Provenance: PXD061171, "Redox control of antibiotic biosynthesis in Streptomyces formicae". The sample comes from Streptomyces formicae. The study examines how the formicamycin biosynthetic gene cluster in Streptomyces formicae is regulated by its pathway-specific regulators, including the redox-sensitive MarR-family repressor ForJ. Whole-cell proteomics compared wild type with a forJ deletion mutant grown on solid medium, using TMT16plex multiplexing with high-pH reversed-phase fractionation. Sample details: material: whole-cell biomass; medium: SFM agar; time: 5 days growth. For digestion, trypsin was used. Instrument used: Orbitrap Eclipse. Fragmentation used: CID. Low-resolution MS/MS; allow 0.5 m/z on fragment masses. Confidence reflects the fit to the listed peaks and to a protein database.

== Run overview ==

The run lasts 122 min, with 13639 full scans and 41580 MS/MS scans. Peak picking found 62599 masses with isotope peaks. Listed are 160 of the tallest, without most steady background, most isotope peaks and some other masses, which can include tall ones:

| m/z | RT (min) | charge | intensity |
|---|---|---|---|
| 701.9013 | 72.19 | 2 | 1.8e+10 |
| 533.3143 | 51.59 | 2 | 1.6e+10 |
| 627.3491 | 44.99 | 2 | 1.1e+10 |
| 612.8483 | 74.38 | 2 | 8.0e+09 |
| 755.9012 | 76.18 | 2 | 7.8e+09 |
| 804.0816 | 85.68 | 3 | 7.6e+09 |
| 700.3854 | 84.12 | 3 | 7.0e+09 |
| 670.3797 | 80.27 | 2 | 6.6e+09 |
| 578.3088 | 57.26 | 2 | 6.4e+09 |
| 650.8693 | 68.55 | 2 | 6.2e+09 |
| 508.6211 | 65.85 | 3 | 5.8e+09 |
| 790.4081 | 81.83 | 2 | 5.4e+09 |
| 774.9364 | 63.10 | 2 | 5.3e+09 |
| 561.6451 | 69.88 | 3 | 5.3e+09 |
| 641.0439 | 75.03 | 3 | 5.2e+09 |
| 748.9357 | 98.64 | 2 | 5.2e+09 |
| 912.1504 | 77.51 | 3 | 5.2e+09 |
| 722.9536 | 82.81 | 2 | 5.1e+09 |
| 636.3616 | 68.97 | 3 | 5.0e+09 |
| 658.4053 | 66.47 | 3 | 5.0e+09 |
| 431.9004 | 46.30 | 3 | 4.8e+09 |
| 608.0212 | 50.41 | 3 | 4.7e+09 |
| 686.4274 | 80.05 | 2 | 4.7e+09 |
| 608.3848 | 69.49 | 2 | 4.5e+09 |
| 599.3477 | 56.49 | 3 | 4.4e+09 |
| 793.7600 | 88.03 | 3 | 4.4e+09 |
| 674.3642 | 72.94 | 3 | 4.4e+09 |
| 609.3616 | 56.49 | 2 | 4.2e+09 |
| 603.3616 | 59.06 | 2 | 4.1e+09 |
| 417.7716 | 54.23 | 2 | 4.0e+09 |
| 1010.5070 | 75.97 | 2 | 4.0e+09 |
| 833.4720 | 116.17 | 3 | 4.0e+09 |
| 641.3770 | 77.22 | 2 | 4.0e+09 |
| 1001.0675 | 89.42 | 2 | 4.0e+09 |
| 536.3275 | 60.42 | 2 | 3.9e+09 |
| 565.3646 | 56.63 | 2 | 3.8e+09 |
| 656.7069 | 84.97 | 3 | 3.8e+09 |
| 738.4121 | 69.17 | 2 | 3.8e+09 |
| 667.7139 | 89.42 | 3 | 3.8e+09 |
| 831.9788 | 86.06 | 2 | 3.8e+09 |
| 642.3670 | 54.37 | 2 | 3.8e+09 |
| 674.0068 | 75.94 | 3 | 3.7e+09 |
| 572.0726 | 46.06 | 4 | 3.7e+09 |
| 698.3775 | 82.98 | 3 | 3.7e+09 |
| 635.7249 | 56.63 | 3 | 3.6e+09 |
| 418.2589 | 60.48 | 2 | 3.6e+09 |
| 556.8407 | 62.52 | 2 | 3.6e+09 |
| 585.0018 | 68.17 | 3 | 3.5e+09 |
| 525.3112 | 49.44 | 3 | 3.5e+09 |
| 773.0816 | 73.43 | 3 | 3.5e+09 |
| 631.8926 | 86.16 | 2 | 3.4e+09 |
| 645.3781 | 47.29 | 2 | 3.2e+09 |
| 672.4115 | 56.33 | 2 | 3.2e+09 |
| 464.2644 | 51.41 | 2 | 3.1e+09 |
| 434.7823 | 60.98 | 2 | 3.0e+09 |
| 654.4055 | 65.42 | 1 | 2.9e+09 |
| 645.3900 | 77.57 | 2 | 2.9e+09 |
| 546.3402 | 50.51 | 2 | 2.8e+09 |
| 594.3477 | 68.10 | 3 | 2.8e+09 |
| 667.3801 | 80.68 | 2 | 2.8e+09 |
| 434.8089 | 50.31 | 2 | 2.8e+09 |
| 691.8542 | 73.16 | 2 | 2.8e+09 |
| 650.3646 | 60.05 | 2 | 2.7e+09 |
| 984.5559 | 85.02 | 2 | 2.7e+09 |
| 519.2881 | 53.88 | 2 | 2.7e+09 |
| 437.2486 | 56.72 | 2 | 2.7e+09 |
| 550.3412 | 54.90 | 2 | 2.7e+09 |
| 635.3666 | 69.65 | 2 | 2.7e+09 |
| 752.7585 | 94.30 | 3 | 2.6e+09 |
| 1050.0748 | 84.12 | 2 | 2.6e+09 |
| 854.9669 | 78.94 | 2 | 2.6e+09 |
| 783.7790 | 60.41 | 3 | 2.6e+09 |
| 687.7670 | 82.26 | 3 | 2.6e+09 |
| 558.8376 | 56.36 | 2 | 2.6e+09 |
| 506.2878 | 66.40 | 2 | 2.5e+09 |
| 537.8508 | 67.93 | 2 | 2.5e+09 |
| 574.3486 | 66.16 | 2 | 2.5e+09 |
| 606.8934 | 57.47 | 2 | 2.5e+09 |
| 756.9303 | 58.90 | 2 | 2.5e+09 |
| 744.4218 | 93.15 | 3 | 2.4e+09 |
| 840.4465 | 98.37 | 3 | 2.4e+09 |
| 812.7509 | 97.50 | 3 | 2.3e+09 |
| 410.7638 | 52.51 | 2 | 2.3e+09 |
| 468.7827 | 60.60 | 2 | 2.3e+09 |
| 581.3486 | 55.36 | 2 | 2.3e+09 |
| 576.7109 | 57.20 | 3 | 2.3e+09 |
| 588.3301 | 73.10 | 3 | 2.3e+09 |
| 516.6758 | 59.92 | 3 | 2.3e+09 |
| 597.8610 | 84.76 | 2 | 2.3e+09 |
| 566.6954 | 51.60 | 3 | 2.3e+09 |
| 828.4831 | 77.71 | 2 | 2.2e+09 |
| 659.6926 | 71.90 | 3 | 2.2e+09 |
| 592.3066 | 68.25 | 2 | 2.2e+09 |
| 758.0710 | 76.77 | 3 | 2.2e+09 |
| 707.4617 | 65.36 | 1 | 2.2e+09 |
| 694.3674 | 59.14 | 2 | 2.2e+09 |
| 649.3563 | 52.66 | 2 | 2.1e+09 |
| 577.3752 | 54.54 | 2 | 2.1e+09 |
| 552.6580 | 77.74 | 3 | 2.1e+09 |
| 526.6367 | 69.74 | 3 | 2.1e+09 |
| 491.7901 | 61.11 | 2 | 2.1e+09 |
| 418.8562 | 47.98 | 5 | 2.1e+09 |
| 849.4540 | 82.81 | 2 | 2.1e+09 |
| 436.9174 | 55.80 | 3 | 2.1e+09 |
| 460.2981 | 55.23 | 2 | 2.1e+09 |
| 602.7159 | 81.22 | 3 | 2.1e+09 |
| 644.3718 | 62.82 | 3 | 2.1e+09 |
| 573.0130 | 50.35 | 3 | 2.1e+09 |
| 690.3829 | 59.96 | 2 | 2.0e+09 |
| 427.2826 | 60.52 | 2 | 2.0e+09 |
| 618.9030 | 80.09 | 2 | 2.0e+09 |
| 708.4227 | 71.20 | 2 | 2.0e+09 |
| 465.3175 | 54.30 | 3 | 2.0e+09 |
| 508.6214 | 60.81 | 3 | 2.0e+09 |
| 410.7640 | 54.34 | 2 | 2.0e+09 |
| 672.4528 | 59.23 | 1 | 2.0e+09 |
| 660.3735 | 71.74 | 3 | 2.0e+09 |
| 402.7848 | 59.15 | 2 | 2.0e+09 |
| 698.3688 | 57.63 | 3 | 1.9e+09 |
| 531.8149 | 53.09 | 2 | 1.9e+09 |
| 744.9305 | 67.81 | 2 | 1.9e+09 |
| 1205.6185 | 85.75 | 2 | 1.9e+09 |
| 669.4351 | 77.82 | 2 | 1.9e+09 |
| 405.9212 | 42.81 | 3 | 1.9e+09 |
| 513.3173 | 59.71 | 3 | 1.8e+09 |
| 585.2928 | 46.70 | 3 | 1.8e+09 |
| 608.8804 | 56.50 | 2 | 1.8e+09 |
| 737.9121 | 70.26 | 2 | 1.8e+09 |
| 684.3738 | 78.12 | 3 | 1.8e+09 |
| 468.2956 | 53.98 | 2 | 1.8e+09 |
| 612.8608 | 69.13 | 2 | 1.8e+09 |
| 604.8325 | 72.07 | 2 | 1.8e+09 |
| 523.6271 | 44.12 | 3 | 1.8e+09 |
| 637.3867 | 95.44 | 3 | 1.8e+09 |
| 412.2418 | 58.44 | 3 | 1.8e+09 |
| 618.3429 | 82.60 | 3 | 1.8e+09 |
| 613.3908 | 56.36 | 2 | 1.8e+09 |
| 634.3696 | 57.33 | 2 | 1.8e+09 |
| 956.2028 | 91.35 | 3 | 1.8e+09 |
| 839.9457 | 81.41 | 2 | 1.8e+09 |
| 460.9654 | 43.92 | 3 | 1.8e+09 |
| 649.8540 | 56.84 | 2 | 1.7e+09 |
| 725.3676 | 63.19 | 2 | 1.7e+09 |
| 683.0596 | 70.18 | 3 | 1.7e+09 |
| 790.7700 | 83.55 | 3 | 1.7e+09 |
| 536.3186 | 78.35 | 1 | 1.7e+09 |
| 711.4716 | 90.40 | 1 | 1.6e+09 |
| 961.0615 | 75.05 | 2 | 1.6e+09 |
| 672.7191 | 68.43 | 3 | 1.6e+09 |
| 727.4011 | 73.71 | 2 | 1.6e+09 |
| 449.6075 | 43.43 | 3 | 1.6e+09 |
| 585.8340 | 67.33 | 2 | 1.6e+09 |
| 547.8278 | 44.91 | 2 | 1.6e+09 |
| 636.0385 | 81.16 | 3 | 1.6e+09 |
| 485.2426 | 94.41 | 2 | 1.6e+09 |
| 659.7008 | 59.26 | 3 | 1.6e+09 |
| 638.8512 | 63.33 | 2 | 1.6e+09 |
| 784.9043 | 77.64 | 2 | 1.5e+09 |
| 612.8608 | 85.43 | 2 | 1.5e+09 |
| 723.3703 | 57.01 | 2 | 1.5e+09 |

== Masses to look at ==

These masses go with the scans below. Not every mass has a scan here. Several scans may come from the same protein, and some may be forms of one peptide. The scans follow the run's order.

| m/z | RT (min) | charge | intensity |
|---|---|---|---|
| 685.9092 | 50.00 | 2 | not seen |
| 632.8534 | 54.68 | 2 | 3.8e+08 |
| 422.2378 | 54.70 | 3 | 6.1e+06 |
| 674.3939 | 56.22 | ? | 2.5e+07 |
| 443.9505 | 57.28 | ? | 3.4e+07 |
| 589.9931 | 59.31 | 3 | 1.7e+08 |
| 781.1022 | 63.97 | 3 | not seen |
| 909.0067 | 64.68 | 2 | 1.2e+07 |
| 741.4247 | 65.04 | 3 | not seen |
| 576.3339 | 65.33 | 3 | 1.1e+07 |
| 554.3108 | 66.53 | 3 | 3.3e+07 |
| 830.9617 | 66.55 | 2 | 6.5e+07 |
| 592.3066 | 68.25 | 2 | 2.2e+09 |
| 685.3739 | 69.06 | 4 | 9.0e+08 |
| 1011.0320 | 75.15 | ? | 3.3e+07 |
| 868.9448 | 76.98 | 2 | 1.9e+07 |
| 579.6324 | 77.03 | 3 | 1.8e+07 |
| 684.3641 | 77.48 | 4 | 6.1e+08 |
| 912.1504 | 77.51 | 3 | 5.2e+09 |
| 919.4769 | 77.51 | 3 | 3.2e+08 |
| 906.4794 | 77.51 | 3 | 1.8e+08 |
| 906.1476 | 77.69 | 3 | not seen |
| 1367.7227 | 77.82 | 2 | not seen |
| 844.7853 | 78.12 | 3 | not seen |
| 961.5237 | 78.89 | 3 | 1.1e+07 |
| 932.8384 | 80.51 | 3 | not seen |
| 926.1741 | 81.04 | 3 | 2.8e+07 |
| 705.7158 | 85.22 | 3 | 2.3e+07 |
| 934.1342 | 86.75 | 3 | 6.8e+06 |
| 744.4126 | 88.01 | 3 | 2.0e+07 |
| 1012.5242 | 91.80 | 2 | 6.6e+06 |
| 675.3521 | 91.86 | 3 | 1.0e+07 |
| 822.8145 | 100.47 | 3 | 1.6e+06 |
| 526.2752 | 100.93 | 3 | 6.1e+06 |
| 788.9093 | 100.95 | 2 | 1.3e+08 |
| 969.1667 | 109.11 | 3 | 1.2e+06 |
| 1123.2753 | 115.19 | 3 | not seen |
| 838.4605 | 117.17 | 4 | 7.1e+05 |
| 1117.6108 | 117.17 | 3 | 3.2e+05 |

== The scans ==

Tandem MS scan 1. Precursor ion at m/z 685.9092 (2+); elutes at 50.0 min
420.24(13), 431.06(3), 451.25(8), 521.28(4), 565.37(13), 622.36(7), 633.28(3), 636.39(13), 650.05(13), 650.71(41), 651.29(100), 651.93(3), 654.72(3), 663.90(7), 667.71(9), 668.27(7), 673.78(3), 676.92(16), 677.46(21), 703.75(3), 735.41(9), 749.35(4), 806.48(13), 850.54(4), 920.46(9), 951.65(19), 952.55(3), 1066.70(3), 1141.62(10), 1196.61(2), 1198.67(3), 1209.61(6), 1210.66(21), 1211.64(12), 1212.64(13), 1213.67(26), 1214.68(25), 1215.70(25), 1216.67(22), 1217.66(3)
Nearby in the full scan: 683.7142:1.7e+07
Peptide candidates:
1. [TMTpro]-DTTLANK[TMTpro] (confidence 0.99)
Fragment ions:
ion	m/z
y1	451.25
y2	565.37
y3	636.39
y4	749.35
y5	850.54
y6	951.65
b1	420.24
b2	521.28
b3	622.36
b4	735.41
b5	806.48
b6	920.46
prec-H2O^2	676.92
y6 13C	952.55

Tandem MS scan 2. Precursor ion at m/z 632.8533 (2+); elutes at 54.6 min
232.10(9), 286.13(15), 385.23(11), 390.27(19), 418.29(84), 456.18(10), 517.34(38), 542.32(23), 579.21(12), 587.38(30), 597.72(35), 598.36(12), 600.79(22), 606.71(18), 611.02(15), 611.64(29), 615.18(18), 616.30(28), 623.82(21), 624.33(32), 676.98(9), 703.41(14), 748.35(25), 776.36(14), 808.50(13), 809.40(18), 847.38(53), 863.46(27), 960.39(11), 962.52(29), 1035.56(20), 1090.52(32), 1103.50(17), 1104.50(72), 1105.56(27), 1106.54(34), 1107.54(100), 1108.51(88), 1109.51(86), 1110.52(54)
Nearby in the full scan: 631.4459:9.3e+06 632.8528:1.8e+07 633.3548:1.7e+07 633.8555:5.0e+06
Peptide candidates:
1. [TMTpro]-LVDAC[Carbamidomethyl]VQR (confidence 0.95)
Fragment ions:
ion	m/z
y6	748.35
y7	847.38
b1	418.29
b2	517.34
b4	703.41
b5	863.46
b6	962.52
b7	1090.52
y2-NH3	286.13
y3-NH3	385.23
y5-NH3	616.30
a1	390.27
prec-H2O^2	624.33

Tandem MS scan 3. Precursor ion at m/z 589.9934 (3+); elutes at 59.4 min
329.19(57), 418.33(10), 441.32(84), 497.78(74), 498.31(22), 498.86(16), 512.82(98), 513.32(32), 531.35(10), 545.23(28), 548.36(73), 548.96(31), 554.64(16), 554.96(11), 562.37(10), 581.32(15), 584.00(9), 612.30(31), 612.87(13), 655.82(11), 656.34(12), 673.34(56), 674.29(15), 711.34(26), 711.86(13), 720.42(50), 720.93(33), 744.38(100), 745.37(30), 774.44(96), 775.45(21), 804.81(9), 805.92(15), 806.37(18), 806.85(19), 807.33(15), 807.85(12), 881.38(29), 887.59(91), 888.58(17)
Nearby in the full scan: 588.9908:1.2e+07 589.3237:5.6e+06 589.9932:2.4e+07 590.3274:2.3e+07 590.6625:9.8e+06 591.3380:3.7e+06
Peptide candidates:
1. [TMTpro]-LLGGEIHAQSEPGR (confidence 0.99)
Fragment ions:
ion	m/z
y3	329.19
y5	545.23
y6	673.34
y7	744.38
y8	881.38
y8^2	441.32
y9^2	497.78
y10^2	562.37
b1	418.33
b2	531.35
b5	774.44
b6	887.59
b7^2	512.82
b8^2	548.36
b9^2	612.30
b10^2	655.82
b11^2	720.42
b11-H2O^2	711.34
prec-H2O^3	584.00
y6 13C	674.29
y7 13C	745.37
b5 13C	775.45
b6 13C	888.58

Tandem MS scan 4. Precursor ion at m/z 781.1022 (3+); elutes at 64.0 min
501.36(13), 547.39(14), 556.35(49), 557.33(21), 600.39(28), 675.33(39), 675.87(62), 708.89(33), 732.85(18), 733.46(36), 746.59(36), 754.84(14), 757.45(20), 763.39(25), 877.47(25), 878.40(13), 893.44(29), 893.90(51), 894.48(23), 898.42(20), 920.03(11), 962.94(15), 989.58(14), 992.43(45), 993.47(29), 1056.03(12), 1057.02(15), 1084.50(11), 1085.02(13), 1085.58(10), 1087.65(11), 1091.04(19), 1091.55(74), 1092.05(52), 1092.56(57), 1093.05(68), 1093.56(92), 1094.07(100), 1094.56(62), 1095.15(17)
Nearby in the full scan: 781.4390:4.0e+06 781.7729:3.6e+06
Peptide candidates:
1. [TMTpro]-LESGADDYVVK[TMTpro]PVQGR (confidence 0.99)
Fragment ions:
ion	m/z
y5	556.35
y7	1087.65
y9^2	675.87
y10^2	732.85
y14^2	898.42
y15^2	962.94
b2	547.39
b6	877.47
b7	992.43
b11^2	893.90
b14^2	1056.03
b15^2	1084.50
y5 13C	557.33
b6 13C	878.40
b7 13C	993.47

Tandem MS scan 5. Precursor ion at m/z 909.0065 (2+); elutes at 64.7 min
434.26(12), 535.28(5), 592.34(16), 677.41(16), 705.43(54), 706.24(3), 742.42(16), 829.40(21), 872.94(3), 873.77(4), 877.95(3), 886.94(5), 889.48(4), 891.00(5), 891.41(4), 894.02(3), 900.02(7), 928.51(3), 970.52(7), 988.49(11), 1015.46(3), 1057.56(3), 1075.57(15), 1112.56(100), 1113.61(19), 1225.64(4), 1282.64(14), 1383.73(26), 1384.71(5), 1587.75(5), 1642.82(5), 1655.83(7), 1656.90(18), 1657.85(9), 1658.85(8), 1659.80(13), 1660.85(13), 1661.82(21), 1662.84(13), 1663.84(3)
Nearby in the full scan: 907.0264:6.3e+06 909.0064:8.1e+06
Peptide candidates:
1. [TMTpro]-ETGLPSVSPGTGAALR (confidence 0.99)
Fragment ions:
ion	m/z
y8	742.42
y9	829.40
y10	928.51
y11	1015.46
y12	1112.56
y13	1225.64
y14	1282.64
y15	1383.73
b1	434.26
b2	535.28
b3	592.34
b4	705.43
b6	889.48
b7	988.49
b8	1075.57
b15	1642.82
b7-H2O	970.52
b8-H2O	1057.56
a4	677.41
prec-H2O^2	900.02
b4 13C	706.24
y12 13C	1113.61
y15 13C	1384.71

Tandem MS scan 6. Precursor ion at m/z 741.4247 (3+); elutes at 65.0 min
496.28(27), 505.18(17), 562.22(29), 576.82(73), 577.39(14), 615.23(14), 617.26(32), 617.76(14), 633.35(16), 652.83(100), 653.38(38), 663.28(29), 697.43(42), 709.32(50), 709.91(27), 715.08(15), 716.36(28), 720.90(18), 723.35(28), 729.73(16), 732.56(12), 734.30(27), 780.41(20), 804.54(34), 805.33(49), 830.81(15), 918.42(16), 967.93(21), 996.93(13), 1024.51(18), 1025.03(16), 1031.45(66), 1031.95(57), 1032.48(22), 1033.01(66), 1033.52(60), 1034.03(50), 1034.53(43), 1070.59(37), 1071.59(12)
Peptide candidates:
1. [TMTpro]-K[TMTpro]NGEDLQLTPTELR (confidence 0.99)
Fragment ions:
ion	m/z
y5	615.23
y6	716.36
y9	1070.59
b5^2	576.82
b6^2	633.35
b7^2	697.43
b9^2	804.54
b12^2	967.93
b13^2	1024.51
y9 13C	1071.59

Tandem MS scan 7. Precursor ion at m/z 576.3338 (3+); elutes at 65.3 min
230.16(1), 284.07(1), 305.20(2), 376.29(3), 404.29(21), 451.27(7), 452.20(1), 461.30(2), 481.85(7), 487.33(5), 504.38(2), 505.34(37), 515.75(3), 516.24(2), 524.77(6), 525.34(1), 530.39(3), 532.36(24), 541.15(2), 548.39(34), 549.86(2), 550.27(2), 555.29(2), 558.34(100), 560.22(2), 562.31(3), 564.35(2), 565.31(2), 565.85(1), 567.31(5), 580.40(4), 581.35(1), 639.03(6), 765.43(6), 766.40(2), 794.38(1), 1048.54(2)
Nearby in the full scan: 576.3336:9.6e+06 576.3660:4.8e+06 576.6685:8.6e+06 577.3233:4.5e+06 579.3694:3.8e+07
Peptide candidates:
1. [TMTpro]-VYPTPADVEK[TMTpro] (confidence 0.99)
Fragment ions:
ion	m/z
y1	451.27
y2	580.40
y6^2	481.85
y7^2	532.36
b1	404.29
b2	567.31
b4	765.43
b7	1048.54
b7^2	524.77
b9^2	639.03
y2-H2O	562.31
b7-H2O^2	515.75
a1	376.29
y1 13C	452.20
y2 13C	581.35
b4 13C	766.40

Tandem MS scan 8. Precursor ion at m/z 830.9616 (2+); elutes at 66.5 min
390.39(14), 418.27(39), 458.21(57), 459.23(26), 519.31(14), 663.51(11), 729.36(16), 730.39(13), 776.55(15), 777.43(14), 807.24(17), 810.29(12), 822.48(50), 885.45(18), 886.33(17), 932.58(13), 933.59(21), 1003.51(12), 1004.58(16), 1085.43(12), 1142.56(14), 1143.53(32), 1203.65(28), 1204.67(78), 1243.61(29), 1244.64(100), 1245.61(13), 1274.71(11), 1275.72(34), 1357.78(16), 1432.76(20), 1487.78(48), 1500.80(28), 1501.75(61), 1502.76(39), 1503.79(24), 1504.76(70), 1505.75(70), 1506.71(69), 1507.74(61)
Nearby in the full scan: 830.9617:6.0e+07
Peptide candidates:
1. [TMTpro]-LTGSLGVAAEAPDR (confidence 0.99)
Fragment ions:
ion	m/z
y4	458.21
y7	729.36
y9	885.45
y11	1085.43
y12	1142.56
y13	1243.61
b1	418.27
b2	519.31
b4	663.51
b5	776.55
b7	932.58
b8	1003.51
b10	1203.65
b11	1274.71
y8-H2O	810.29
a1	390.39

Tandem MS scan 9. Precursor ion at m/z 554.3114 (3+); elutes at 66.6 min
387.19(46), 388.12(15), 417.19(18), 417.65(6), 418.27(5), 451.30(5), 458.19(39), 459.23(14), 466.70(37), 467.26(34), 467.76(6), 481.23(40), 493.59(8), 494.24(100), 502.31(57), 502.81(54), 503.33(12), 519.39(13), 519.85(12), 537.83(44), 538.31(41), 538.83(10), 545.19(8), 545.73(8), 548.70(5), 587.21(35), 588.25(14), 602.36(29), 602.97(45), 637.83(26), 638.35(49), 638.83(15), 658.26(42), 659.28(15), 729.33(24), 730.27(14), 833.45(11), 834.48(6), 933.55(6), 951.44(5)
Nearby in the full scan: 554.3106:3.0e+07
Same neutral mass as scan 8, in a different charge state and at about the same time. Recurring here: that scan's b2, y4 and y7.
Peptide candidates:
1. [TMTpro]-LTGSLGVAAEAPDR (confidence 0.99)
Fragment ions:
ion	m/z
y3	387.19
y4	458.19
y5	587.21
y6	658.26
y7	729.33
b2	519.39
b6	833.45
b6^2	417.19
b7^2	466.70
b8^2	502.31
b9^2	537.83
b10^2	602.36
b11^2	638.35
y3 13C	388.12
y4 13C	459.23
y5 13C	588.25
y6 13C	659.28
y7 13C	730.27
b6 13C	834.48

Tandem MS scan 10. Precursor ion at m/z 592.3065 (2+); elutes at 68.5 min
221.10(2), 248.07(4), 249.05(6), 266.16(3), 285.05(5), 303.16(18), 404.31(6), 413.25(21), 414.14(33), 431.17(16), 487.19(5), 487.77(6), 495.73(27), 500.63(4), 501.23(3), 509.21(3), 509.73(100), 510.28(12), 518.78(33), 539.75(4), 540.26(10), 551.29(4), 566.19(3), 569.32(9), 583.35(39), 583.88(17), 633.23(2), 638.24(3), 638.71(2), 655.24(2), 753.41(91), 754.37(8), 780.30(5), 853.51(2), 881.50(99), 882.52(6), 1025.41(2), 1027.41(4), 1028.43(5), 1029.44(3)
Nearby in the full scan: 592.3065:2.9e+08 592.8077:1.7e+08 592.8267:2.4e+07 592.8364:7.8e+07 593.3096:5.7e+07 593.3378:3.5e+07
Peptide candidates:
1. [TMTpro]-VFSDQHF (confidence 0.99)
Fragment ions:
ion	m/z
y2	303.16
y3	431.17
y5	633.23
y6	780.30
b1	404.31
b2	551.29
b3	638.24
b4	753.41
b5	881.50
b6^2	509.73
y2-H2O	285.05
y3-H2O	413.25
y3-NH3	414.14
a5	853.51
prec-H2O^2	583.35
b4 13C	754.37
b5 13C	882.52

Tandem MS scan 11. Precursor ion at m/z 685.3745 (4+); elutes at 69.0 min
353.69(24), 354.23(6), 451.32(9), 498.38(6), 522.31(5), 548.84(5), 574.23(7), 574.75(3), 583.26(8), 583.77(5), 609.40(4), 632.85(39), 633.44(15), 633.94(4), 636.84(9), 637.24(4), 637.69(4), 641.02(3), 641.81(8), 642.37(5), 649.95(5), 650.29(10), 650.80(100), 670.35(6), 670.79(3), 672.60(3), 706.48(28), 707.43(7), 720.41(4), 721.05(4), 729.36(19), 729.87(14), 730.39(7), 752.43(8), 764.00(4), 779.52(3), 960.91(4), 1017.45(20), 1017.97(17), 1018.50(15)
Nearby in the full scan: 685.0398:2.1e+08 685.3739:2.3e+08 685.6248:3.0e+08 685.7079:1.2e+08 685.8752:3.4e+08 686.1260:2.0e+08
Peptide candidates: unidentified

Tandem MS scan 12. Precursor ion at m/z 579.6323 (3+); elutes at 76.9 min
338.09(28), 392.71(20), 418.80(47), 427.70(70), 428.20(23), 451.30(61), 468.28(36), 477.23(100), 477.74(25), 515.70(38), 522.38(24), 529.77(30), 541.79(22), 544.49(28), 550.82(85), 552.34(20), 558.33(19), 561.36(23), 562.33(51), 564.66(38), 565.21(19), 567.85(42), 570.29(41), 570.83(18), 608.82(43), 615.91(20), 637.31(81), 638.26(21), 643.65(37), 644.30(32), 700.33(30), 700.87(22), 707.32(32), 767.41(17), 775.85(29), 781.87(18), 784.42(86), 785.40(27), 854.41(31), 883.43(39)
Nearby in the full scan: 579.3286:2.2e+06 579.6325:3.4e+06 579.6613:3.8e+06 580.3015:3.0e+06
Peptide candidates:
1. [TMTpro]-TETAM[Oxidation]VFGELYR (confidence 0.99)
Fragment ions:
ion	m/z
y2	338.09
y3	451.30
y5	637.31
y6	784.42
y6^2	392.71
y7	883.43
y8^2	515.70
b4	707.32
b5	854.41
b6^2	477.23
b7^2	550.82
b9^2	643.65
b10^2	700.33
b11^2	781.87
b6-H2O^2	468.28
b7-H2O^2	541.79
b8-H2O^2	570.29
y5 13C	638.26
y6 13C	785.40

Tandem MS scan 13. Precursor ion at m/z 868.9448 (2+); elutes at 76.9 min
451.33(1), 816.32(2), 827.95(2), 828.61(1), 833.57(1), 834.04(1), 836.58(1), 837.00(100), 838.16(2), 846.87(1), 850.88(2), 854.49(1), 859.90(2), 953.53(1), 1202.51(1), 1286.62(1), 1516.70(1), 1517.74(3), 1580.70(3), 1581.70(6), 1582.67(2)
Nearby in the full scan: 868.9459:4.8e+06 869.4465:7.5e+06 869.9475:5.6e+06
Peptide candidates:
1. [TMTpro]-TETAM[Oxidation]VFGELYR (confidence 0.85)
Fragment ions:
ion	m/z
y3	451.33
b5	854.49
b6	953.53
b9	1286.62
prec-H2O^2	859.90

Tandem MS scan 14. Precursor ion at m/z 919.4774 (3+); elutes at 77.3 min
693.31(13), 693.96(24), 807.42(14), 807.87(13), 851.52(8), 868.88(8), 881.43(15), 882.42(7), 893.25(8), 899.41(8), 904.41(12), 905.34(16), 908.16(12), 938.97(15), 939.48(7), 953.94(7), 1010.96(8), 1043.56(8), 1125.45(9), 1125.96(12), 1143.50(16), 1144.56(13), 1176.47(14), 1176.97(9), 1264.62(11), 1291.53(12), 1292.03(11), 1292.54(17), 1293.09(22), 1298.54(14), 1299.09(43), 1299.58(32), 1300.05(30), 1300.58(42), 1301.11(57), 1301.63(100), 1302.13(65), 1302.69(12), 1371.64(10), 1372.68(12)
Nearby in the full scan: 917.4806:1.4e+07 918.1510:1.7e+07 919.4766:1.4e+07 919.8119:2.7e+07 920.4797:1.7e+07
Peptide candidates: no peptide assigned

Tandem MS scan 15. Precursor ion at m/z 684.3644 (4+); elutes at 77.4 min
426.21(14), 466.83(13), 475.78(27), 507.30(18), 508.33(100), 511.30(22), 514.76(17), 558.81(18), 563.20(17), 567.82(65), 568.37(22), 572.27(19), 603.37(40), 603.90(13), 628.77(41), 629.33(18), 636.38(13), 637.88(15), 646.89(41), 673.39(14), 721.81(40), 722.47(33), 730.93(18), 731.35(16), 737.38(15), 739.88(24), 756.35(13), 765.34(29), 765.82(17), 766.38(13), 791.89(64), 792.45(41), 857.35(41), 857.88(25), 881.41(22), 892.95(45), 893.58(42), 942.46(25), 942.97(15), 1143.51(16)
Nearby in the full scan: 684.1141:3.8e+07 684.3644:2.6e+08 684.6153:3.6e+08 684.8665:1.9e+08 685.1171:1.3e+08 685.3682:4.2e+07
Peptide candidates:
1. [TMTpro]-TTTGTDFDLDASAIAVNTQGK[TMTpro] (confidence 0.99)
Fragment ions:
ion	m/z
y2	508.33
y3	636.38
y4	737.38
y5^2	426.21
y6^2	475.78
y7^2	511.30
y8^2	567.82
y9^2	603.37
y10^2	646.89
y12^2	739.88
b2	507.30
b6	881.41
b8	1143.51
b11^2	721.81
b12^2	765.34
b14^2	857.35
b15^2	892.95
b16^2	942.46
y10-H2O^2	637.88
y11-H2O^2	673.39
y12-H2O^2	730.93
b12-H2O^2	756.35
b13-H2O^2	791.89

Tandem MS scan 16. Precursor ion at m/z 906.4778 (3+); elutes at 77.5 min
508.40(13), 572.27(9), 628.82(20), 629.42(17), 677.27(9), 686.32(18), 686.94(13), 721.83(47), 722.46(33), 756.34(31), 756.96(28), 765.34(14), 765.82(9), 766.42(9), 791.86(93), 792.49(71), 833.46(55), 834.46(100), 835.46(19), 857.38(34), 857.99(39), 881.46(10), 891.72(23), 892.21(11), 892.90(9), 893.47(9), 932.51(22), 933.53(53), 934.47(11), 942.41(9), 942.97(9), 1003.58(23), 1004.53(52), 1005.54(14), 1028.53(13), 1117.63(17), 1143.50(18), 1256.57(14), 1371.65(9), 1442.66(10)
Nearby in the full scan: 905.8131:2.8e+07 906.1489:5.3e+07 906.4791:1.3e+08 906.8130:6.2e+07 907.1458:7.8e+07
Peptide candidates:
1. [TMTpro]-TTTGTDFDLDASAIAVNTQ[Ammonia-loss]GK[TMTpro] (confidence 0.35)
2. [TMTpro]-TTTGTDFDLDASAIAVN[Ammonia-loss]TQGK[TMTpro] (confidence 0.35)
Too few site-determining ions to place the modification firmly.
Fragment ions under the best match:
ion	m/z
y2	508.40
y5	834.46
y6	933.53
y7	1004.53
y8	1117.63
b6	881.46
b7	1028.53
b8	1143.50
b9	1256.57
b10	1371.65
b10^2	686.32
b11	1442.66
b11^2	721.83
b12^2	765.34
b14^2	857.38
b16^2	942.97
b10-H2O^2	677.27
b12-H2O^2	756.34
b13-H2O^2	791.86
y5 13C	835.46
y6 13C	934.47
y7 13C	1005.54

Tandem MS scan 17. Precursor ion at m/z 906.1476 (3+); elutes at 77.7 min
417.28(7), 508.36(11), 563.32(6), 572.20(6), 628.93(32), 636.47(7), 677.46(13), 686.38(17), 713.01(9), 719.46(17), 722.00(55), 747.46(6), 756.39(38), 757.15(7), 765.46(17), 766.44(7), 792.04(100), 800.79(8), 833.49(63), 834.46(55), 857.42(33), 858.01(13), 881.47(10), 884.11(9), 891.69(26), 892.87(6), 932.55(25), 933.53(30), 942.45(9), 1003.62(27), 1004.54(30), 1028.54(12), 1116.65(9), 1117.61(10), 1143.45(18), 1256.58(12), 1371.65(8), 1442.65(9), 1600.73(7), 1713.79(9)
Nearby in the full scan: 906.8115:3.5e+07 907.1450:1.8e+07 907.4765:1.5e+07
Relative to scan 15, the neutral mass is about 18.01 Da lighter. The peaks in common include that scan's b6, b8, b11^2, b12^2, b14^2, b16^2, y2 and y3. Moved by the same mass, divided by the ion's charge: that scan's y4 to 719.46, y5^2 to 417.28.
Peptide candidates:
1. [TMTpro]-TTTGTDFDLDASAIAVNT[Dehydrated]QGK[TMTpro] (confidence 0.90)
Fragment ions:
ion	m/z
y2	508.36
y3	636.47
y4	719.46
y5	833.49
y5^2	417.28
y6	932.55
y7	1003.62
y8	1116.65
b5	766.44
b6	881.47
b7	1028.54
b8	1143.45
b8^2	572.20
b9	1256.58
b10	1371.65
b10^2	686.38
b11	1442.65
b11^2	722.00
b12^2	765.46
b13	1600.73
b13^2	800.79
b14	1713.79
b14^2	857.42
b16^2	942.45
b10-H2O^2	677.46
b11-H2O^2	713.01
b12-H2O^2	756.39
b13-H2O^2	792.04
b15-H2O^2	884.11
b16-H2O^2	933.53
b9^2 or y10-H2O^2	628.93

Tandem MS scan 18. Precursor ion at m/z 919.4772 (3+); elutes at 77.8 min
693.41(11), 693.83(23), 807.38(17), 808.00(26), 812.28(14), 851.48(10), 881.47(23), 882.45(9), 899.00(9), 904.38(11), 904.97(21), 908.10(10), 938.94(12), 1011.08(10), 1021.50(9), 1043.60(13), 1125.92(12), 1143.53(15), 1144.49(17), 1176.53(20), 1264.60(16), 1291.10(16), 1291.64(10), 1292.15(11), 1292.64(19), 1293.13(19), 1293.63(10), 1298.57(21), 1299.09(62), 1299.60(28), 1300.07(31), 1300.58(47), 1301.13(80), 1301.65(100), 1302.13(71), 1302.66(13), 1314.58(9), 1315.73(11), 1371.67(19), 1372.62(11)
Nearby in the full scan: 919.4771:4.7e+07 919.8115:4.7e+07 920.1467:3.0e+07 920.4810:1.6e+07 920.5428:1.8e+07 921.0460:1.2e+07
Peptide candidates: no reliable match

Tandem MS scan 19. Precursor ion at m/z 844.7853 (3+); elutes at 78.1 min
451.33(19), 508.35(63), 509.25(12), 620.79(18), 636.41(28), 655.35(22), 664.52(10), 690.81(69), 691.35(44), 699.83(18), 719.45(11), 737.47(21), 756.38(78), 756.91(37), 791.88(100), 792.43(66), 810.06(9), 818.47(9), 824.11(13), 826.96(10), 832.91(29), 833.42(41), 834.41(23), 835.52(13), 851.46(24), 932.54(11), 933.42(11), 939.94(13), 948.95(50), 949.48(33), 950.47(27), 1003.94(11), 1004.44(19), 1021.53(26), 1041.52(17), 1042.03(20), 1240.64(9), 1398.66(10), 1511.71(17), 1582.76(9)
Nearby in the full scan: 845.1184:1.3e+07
Relative to scan 15, the neutral mass is about 202.09 Da lighter. Recurring here: scan 15's y2, y3 and y4. Shifted by that mass, divided by the ion's charge: that scan's b11^2 to 620.79 (b9^2 here), b12^2 to 664.52 (b10^2 here), b14^2 to 756.38 (b12^2 here), b15^2 to 791.88 (b13^2 here).
Peptide candidates:
1. [TMTpro]-TGTDFDLDASAIAVNTQGK[TMTpro] (confidence 0.99)
Fragment ions:
ion	m/z
y1	451.33
y2	508.35
y3	636.41
y4	737.47
y5	851.46
y7	1021.53
b9	1240.64
b9^2	620.79
b10^2	664.52
b11	1398.66
b11^2	699.83
b12	1511.71
b12^2	756.38
b13	1582.76
b13^2	791.88
b16^2	948.95
b18^2	1041.52
y4-H2O	719.45
y5-H2O	833.42
y6-H2O	932.54
b10-H2O^2	655.35
b11-H2O^2	690.81
b16-H2O^2	939.94
b17-H2O^2	1003.94
b14-H2O^2 or b14-NH3^2	832.91
y2 13C	509.25

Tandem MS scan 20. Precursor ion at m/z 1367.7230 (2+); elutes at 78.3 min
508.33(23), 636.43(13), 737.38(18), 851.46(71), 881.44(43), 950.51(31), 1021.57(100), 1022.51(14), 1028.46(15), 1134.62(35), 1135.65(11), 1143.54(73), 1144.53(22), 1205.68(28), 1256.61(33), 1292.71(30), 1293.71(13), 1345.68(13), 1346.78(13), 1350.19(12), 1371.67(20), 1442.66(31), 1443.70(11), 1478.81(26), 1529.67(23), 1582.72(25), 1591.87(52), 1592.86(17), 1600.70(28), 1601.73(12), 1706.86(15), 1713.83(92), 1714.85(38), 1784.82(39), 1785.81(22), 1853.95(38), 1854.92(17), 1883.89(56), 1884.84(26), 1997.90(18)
Same neutral mass as scan 15, at another charge. Shared peaks include scan 15's b6, b8, y2, y3 and y4.
Peptide candidates:
1. [TMTpro]-TTTGTDFDLDASAIAVNTQGK[TMTpro] (confidence 0.99)
Fragment ions:
ion	m/z
y2	508.33
y3	636.43
y4	737.38
y5	851.46
y6	950.51
y7	1021.57
y8	1134.62
y9	1205.68
y10	1292.71
y12	1478.81
y13	1591.87
y14	1706.86
y15	1853.95
b6	881.44
b7	1028.46
b8	1143.54
b9	1256.61
b10	1371.67
b11	1442.66
b12	1529.67
b13	1600.70
b14	1713.83
b15	1784.82
b16	1883.89
b17	1997.90
y11-H2O	1345.68
y11-NH3	1346.78
b13-H2O	1582.72
y7 13C	1022.51
y8 13C	1135.65
b8 13C	1144.53
y10 13C	1293.71
b11 13C	1443.70
y13 13C	1592.86
b13 13C	1601.73
b14 13C	1714.85
b15 13C	1785.81
y15 13C	1854.92
b16 13C	1884.84

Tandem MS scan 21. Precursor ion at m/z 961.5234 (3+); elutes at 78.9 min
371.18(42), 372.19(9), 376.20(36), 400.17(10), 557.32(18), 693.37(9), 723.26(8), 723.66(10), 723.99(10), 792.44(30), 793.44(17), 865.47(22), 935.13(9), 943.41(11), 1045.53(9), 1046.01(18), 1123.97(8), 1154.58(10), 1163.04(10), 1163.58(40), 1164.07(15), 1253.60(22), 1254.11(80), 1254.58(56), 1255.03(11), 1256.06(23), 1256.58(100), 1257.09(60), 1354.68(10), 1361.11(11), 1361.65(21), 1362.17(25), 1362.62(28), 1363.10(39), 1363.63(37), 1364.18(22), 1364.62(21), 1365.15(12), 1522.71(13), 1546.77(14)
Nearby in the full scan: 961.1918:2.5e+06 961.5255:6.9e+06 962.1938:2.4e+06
Peptide candidates:
1. [TMTpro]-APYGVYPTPADVEK[TMTpro]LDADPVR isolated at M+1 (confidence 0.90)
Fragment ions:
ion	m/z
y3	371.18
y5	557.32
y10^2	723.66
y13^2	865.47
y16^2	1046.01
y18^2	1123.97
y20^2	1254.11
b1	376.20
b4	693.37
b5	792.44
b16^2	1163.58
b18^2	1256.58
b20^2	1354.68
b16-NH3^2 or b16-H2O^2	1154.58
y3 13C	372.19
b5 13C	793.44

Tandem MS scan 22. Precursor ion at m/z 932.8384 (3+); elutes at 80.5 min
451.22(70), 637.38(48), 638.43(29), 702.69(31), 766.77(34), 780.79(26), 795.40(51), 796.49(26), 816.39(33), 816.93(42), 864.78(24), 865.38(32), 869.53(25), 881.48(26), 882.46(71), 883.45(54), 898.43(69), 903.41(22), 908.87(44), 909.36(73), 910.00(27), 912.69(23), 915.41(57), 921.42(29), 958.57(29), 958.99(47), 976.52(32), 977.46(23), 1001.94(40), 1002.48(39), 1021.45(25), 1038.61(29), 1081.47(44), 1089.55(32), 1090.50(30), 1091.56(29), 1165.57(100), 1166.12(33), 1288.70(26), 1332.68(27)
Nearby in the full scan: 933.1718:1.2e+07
Peptide candidates:
1. [TMTpro]-EVGTDGILGGQAEVQGVSGTWK[TMTpro] (confidence 0.90)
Fragment ions:
ion	m/z
y1	451.22
y2	637.38
y4	795.40
y5	882.46
y7	1038.61
b7	976.52
b8	1089.55
b13^2	766.77
b14^2	816.39
b16^2	908.87
b18^2	1001.94
y4 13C	796.49
b7 13C	977.46

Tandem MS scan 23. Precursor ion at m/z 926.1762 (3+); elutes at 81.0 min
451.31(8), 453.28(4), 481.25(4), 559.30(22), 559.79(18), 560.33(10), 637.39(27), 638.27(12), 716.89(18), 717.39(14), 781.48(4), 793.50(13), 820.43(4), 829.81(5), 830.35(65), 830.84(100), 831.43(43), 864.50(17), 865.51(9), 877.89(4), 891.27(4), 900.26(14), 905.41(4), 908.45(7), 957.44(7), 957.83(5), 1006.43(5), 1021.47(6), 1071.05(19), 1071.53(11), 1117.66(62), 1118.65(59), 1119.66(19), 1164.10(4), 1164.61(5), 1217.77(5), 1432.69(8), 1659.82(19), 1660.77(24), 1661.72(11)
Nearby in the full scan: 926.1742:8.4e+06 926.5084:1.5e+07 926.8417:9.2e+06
Peptide candidates:
1. [TMTpro]-EVGTEGELGGQAQVPGVAGVWK[TMTpro] (confidence 0.90)
Fragment ions:
ion	m/z
y1	451.31
y2	637.39
y4	793.50
y5	864.50
y8	1117.66
y8^2	559.30
y14^2	829.81
b5	820.43
b7	1006.43
b12	1432.69
b12^2	716.89
b14	1659.82
b14^2	830.84
b19^2	1021.47
b20^2	1071.05
y2 13C	638.27
y5 13C	865.51
b14 13C	1660.77

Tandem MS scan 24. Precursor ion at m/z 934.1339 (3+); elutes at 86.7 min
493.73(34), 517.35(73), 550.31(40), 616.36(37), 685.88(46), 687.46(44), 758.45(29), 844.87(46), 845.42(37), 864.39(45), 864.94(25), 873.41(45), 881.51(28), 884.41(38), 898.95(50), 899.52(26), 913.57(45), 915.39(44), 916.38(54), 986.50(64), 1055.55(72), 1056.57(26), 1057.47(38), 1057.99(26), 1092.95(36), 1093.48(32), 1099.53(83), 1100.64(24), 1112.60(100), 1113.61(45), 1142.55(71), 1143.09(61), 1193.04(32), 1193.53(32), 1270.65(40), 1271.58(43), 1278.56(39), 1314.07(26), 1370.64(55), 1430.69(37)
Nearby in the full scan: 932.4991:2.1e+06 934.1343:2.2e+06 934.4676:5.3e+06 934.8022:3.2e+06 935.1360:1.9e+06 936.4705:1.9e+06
Peptide candidates:
1. [TMTpro]-DGAYGFAIGDVC[Carbamidomethyl]GTGPEAAAVTGLAR (confidence 0.90)
Fragment ions:
ion	m/z
y5	517.35
y6	616.36
y7	687.46
y8	758.45
y11	1055.55
y12	1112.60
y14	1270.65
y15	1430.69
b6	915.39
b8	1099.53
b10	1271.58
b11	1370.64
b14^2	844.87
b15^2	873.41
b19^2	1057.47
b20^2	1092.95
b21^2	1142.55
b22^2	1193.04
b24^2	1278.56
b25^2	1314.07
b15-H2O^2	864.39
b7 or b17^2	986.50
y11 13C	1056.57
b8 13C	1100.64
y12 13C	1113.61

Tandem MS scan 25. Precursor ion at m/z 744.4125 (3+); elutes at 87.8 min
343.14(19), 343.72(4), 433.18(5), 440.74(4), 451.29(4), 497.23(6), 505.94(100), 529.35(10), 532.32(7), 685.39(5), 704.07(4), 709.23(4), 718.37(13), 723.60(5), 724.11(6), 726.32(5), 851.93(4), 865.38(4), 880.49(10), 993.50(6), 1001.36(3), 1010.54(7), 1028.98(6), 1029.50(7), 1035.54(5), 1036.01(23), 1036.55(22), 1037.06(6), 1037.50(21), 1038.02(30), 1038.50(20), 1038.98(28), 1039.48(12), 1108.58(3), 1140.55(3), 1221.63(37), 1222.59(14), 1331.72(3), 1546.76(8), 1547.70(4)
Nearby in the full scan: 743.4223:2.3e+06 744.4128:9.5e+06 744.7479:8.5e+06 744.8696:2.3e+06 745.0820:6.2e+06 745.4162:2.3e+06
Peptide candidates:
1. [TMTpro]-QVWFQLDLPDRPVGTR (confidence 0.99)
Fragment ions:
ion	m/z
y5	529.35
y6	685.39
y6^2	343.14
y9	1010.54
y9^2	505.94
b1	433.18
b2	532.32
b3	718.37
b4	865.38
b5	993.50
b7	1221.63
b10	1546.76
b11^2	851.93
b15^2	1029.50
y8-NH3	880.49
y10-NH3	1108.58
b7 13C	1222.59
b10 13C	1547.70

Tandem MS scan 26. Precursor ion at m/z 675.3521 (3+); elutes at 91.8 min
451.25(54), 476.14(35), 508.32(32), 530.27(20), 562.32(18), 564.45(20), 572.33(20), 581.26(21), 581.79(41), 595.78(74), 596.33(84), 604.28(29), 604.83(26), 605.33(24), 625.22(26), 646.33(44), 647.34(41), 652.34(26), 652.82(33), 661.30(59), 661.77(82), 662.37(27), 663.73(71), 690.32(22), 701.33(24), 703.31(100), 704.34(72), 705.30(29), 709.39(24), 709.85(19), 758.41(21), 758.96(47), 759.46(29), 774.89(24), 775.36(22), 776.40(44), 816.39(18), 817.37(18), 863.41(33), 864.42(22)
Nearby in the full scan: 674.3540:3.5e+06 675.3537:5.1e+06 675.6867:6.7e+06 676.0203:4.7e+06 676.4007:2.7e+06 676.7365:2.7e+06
Peptide candidates:
1. [TMTpro]-EQVDSPTFLGGLWDR (confidence 0.99)
Fragment ions:
ion	m/z
y3	476.14
y5	646.33
y6	703.31
y7	816.39
y10^2	581.79
b2	562.32
b4	776.40
b5	863.41
b8^2	604.83
b9^2	661.77
b10^2	690.32
b12^2	774.89
b4-H2O	758.41
b8-H2O^2	595.78
b9-H2O^2	652.34
b11-H2O^2	709.39
y10-H2O^2 or y4-NH3	572.33
b5 13C	864.42

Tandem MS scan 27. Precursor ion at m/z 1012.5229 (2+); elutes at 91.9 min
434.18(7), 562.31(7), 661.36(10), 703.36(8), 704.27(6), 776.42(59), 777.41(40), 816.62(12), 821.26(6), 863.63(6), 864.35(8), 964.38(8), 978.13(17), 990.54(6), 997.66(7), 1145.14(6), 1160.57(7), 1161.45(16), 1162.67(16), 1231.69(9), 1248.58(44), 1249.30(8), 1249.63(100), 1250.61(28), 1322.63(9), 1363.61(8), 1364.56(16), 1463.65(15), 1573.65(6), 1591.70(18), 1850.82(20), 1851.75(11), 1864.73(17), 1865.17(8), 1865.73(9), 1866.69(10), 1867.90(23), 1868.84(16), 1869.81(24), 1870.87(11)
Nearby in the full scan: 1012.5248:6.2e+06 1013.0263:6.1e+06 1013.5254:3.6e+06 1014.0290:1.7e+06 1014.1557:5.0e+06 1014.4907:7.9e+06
Same neutral mass as scan 26, in a different charge state and at about the same time. The peaks in common include that scan's b2, b4 and y6.
Peptide candidates:
1. [TMTpro]-EQVDSPTFLGGLWDR (confidence 0.99)
Fragment ions:
ion	m/z
y6	703.36
y10	1161.45
y11	1248.58
y12	1363.61
b1	434.18
b2	562.31
b3	661.36
b4	776.42
y14-NH3	1573.65

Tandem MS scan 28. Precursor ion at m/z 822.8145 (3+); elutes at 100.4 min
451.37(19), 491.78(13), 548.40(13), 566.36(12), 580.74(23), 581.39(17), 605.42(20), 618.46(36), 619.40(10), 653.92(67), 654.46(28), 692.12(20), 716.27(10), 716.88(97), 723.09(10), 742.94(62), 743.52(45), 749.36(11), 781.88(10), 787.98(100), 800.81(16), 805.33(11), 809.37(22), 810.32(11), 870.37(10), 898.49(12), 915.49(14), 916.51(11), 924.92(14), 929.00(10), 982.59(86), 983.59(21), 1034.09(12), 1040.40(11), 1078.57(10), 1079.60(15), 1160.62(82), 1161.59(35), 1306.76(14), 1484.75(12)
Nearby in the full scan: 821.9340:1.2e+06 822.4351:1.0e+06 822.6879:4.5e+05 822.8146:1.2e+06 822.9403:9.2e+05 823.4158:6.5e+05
Peptide candidates:
1. [TMTpro]-SLLPPGLPQVPGVEVEVIYR (confidence 0.90)
Fragment ions:
ion	m/z
y3	451.37
y10	1160.62
y10^2	580.74
y13	1484.75
y13^2	742.94
y17^2	924.92
b3	618.46
b7	982.59
b7^2	491.78
b8	1079.60
b10	1306.76
b10^2	653.92
b3 13C	619.40
b7 13C	983.59
y10 13C	1161.59

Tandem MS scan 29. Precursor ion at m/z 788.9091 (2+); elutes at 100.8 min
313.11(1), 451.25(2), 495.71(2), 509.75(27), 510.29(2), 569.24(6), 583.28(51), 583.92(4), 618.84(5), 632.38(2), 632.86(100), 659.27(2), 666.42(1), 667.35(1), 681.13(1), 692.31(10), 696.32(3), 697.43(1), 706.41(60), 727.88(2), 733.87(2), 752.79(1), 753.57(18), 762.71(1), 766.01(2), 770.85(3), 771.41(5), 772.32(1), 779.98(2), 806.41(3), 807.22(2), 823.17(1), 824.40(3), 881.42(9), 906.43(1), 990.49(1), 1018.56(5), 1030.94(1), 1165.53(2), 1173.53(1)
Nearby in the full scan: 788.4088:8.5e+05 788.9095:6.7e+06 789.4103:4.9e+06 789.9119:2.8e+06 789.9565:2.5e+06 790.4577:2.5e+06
Against scan 10, the neutral mass is about 393.21 Da heavier. Recurring here: scan 10's b4, b5 and b6^2. Moved by the same mass: that scan's y2 to 696.32 (y5 here), y3 to 824.40 (y6 here).
Peptide candidates:
1. [TMTpro]-VFSDQHFVFF (confidence 0.99)
Fragment ions:
ion	m/z
y2	313.11
y5	696.32
y6	824.40
b4	753.57
b5	881.42
b6	1018.56
b6^2	509.75
b7	1165.53
b7^2	583.28
b8^2	632.86
b9^2	706.41
y6-H2O	806.41
y5 13C	697.43

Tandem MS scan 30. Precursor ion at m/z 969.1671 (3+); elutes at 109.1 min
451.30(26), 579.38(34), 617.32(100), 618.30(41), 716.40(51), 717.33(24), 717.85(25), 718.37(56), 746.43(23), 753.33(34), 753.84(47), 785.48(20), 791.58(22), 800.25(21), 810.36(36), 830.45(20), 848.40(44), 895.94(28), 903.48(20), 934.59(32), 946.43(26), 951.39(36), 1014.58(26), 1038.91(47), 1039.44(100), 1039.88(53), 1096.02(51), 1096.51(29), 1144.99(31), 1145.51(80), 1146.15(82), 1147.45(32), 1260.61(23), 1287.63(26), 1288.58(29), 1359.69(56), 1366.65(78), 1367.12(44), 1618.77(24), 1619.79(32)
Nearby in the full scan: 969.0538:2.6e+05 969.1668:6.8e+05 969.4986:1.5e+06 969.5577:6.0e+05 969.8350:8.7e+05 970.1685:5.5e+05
Peptide candidates:
1. [TMTpro]-LEAGASEGSWAAAIDASNALVDDLVR (confidence 0.60)
Fragment ions:
ion	m/z
y5	617.32
y6	716.40
y9	1014.58
y12	1287.63
b5	746.43
b12^2	717.85
b13^2	753.84
b14	1618.77
b14^2	810.36
b17^2	946.43
b19^2	1039.44
b20^2	1096.02
b21^2	1145.51
b23^2	1260.61
b25^2	1366.65
y6 13C	717.33

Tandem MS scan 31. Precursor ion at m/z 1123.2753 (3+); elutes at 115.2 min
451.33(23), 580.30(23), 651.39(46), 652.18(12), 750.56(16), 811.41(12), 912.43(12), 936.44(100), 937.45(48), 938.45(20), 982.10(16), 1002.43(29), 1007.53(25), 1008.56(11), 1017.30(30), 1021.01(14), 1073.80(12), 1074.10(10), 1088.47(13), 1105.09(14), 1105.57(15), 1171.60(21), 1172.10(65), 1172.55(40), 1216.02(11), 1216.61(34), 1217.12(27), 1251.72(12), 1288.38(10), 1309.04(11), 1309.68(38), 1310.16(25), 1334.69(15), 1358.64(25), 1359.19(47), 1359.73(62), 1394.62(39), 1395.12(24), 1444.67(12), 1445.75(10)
Peptide candidates:
1. [TMTpro]-SDVC[Carbamidomethyl]AVPAAGIVAEAM[Oxidation]VALTLADAVAEK[TMTpro] isolated at M+1 (confidence 0.90)
Fragment ions:
ion	m/z
y1	451.33
y2	580.30
y3	651.39
y4	750.56
y7	1007.53
y10	1334.69
b12	1444.67
b18^2	1017.30
b19^2	1073.80
b24^2	1309.68
b25^2	1359.19
b26^2	1394.62
b21-H2O^2	1171.60
b6 or y6	936.44
b22^2 or y22^2	1216.02
y7 13C	1008.56
b12 13C	1445.75

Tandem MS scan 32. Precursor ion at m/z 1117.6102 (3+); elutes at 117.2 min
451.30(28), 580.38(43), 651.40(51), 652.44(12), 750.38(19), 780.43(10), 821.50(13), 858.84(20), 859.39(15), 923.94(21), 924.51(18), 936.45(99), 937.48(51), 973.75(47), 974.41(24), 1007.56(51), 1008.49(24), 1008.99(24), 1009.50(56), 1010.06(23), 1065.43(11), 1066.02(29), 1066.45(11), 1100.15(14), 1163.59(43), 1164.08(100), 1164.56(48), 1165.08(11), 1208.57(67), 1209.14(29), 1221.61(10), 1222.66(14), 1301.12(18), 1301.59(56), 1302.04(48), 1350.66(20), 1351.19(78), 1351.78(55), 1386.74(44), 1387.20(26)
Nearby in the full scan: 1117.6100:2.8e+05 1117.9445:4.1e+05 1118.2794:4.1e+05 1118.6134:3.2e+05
Peptide candidates:
1. [TMTpro]-SDVC[Carbamidomethyl]AVPAAGIVAEAMVALTLADAVAEK[TMTpro] (confidence 0.90)
Fragment ions:
ion	m/z
y1	451.30
y2	580.38
y3	651.40
y4	750.38
y5	821.50
y7	1007.56
y9	1221.61
b15^2	858.84
b16^2	923.94
b17^2	973.75
b18^2	1009.50
b19^2	1066.02
b24^2	1301.59
b25^2	1351.19
b21-H2O^2	1163.59
b6 or y6	936.45
y22^2 or b22^2	1208.57
y3 13C	652.44
y7 13C	1008.49

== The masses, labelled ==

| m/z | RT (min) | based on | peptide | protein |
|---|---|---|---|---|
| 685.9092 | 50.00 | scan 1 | [TMTpro]-DTTLANK[TMTpro] | Circadian input-output histidine kinase CikA (A0A291QHD3) |
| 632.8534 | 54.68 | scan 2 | [TMTpro]-LVDAC[Carbamidomethyl]VQR | Putative two-component system response regulator (A0A291QEZ7) |
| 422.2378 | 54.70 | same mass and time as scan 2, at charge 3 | [TMTpro]-LVDAC[Carbamidomethyl]VQR | Putative two-component system response regulator (A0A291QEZ7) |
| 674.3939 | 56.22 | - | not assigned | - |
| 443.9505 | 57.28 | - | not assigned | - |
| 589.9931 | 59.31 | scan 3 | [TMTpro]-LLGGEIHAQSEPGR | Circadian input-output histidine kinase CikA (A0A291QHD3) |
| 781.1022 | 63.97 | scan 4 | [TMTpro]-LESGADDYVVK[TMTpro]PVQGR | Putative two-component system response regulator (A0A291QEZ7) |
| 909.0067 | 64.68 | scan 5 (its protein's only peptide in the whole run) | [TMTpro]-ETGLPSVSPGTGAALR | O-methyltransferase (A0A291QEP1) (rests on one peptide) |
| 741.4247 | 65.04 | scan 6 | [TMTpro]-K[TMTpro]NGEDLQLTPTELR | Putative two-component system response regulator (A0A291QEZ7) |
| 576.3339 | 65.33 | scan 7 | [TMTpro]-VYPTPADVEK[TMTpro] | aroC |
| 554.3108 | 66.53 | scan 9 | [TMTpro]-LTGSLGVAAEAPDR | Regulatory protein (A0A291QHH1) |
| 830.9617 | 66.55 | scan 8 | [TMTpro]-LTGSLGVAAEAPDR | Regulatory protein (A0A291QHH1) |
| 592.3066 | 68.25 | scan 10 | [TMTpro]-VFSDQHF | Tellurium resistance protein TerD (A0A291QB67) |
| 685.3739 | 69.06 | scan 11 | not assigned | - |
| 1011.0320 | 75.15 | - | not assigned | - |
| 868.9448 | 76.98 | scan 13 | [TMTpro]-TETAM[Oxidation]VFGELYR | Tellurium resistance protein TerD (A0A291QB67) |
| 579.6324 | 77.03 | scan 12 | [TMTpro]-TETAM[Oxidation]VFGELYR | Tellurium resistance protein TerD (A0A291QB67) |
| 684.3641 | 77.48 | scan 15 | [TMTpro]-TTTGTDFDLDASAIAVNTQGK[TMTpro] | Tellurium resistance protein TerD (A0A291QB67) |
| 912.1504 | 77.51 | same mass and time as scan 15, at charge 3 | [TMTpro]-TTTGTDFDLDASAIAVNTQGK[TMTpro] | Tellurium resistance protein TerD (A0A291QB67) |
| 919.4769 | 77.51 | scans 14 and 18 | not assigned | - |
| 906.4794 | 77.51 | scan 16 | [TMTpro]-TTTGTDFDLDASAIAVNTQ[Ammonia-loss]GK[TMTpro] (only a guess) | Tellurium resistance protein TerD (A0A291QB67), if the peptide is right |
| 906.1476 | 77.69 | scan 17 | [TMTpro]-TTTGTDFDLDASAIAVNT[Dehydrated]QGK[TMTpro] | Tellurium resistance protein TerD (A0A291QB67) |
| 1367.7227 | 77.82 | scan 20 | [TMTpro]-TTTGTDFDLDASAIAVNTQGK[TMTpro] | Tellurium resistance protein TerD (A0A291QB67) |
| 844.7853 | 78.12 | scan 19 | [TMTpro]-TGTDFDLDASAIAVNTQGK[TMTpro] | Tellurium resistance protein TerD (A0A291QB67) |
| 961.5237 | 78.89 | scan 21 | [TMTpro]-APYGVYPTPADVEK[TMTpro]LDADPVR isolated at M+1 | aroC |
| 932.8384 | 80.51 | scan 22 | [TMTpro]-EVGTDGILGGQAEVQGVSGTWK[TMTpro] | Circadian input-output histidine kinase CikA (A0A291QHD3) |
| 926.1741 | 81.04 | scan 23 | [TMTpro]-EVGTEGELGGQAQVPGVAGVWK[TMTpro] | Circadian input-output histidine kinase CikA (A0A291QHD3) |
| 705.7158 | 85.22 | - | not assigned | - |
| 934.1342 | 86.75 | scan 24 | [TMTpro]-DGAYGFAIGDVC[Carbamidomethyl]GTGPEAAAVTGLAR | Regulatory protein (A0A291QHH1) |
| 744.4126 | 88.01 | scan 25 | [TMTpro]-QVWFQLDLPDRPVGTR | Regulatory protein (A0A291QHH1) |
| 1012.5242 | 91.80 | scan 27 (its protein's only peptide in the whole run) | [TMTpro]-EQVDSPTFLGGLWDR | L-fuco-beta-pyranose dehydrogenase (A0A291QHC6) (rests on one peptide) |
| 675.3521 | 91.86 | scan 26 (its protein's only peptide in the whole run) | [TMTpro]-EQVDSPTFLGGLWDR | L-fuco-beta-pyranose dehydrogenase (A0A291QHC6) (rests on one peptide) |
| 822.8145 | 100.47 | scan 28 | [TMTpro]-SLLPPGLPQVPGVEVEVIYR | Regulatory protein (A0A291QHH1) |
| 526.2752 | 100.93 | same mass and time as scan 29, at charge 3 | [TMTpro]-VFSDQHFVFF | Tellurium resistance protein TerD (A0A291QB67) |
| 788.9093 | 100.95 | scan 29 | [TMTpro]-VFSDQHFVFF | Tellurium resistance protein TerD (A0A291QB67) |
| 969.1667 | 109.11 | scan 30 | [TMTpro]-LEAGASEGSWAAAIDASNALVDDLVR (uncertain) | Circadian input-output histidine kinase CikA (A0A291QHD3), if the peptide is right |
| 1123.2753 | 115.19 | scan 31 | [TMTpro]-SDVC[Carbamidomethyl]AVPAAGIVAEAM[Oxidation]VALTLADAVAEK[TMTpro] isolated at M+1 | aroC |
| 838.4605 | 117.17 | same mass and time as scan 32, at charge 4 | [TMTpro]-SDVC[Carbamidomethyl]AVPAAGIVAEAMVALTLADAVAEK[TMTpro] | aroC |
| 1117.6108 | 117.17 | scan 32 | [TMTpro]-SDVC[Carbamidomethyl]AVPAAGIVAEAMVALTLADAVAEK[TMTpro] | aroC |

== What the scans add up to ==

- Scans 1, 3, 22 and 23: 4 peptides of Circadian input-output histidine kinase CikA (KY5_5876, A0A291QHD3). These scans cover residues 287-308, 747-768, 1104-1110 and 1584-1597 of its 1829 residues. Scan 30 may belong here too.
- Scans 2, 4 and 6: 3 peptides of Putative two-component system response regulator (KY5_5036c, A0A291QEZ7). These scans cover residues 94-109, 146-159 and 192-199 of its 228 residues.
- Scans 7, 21, 31 and 32: 3 peptides of Chorismate synthase (aroC, A0A291Q388). These scans cover residues 180-200 and 347-374 of its 397 residues.
- Scans 8, 9, 24, 25 and 28: 4 peptides of Regulatory protein (KY5_5875c, A0A291QHH1). These scans cover residues 123-138, 397-410, 638-657 and 677-702 of its 873 residues.
- Scans 10, 12, 13, 15, 17, 19, 20 and 29: 5 peptides of Tellurium resistance protein TerD (KY5_3687, A0A291QB67). These scans cover residues 33-63 and 151-162 of its 191 residues. Scan 16 may belong here too.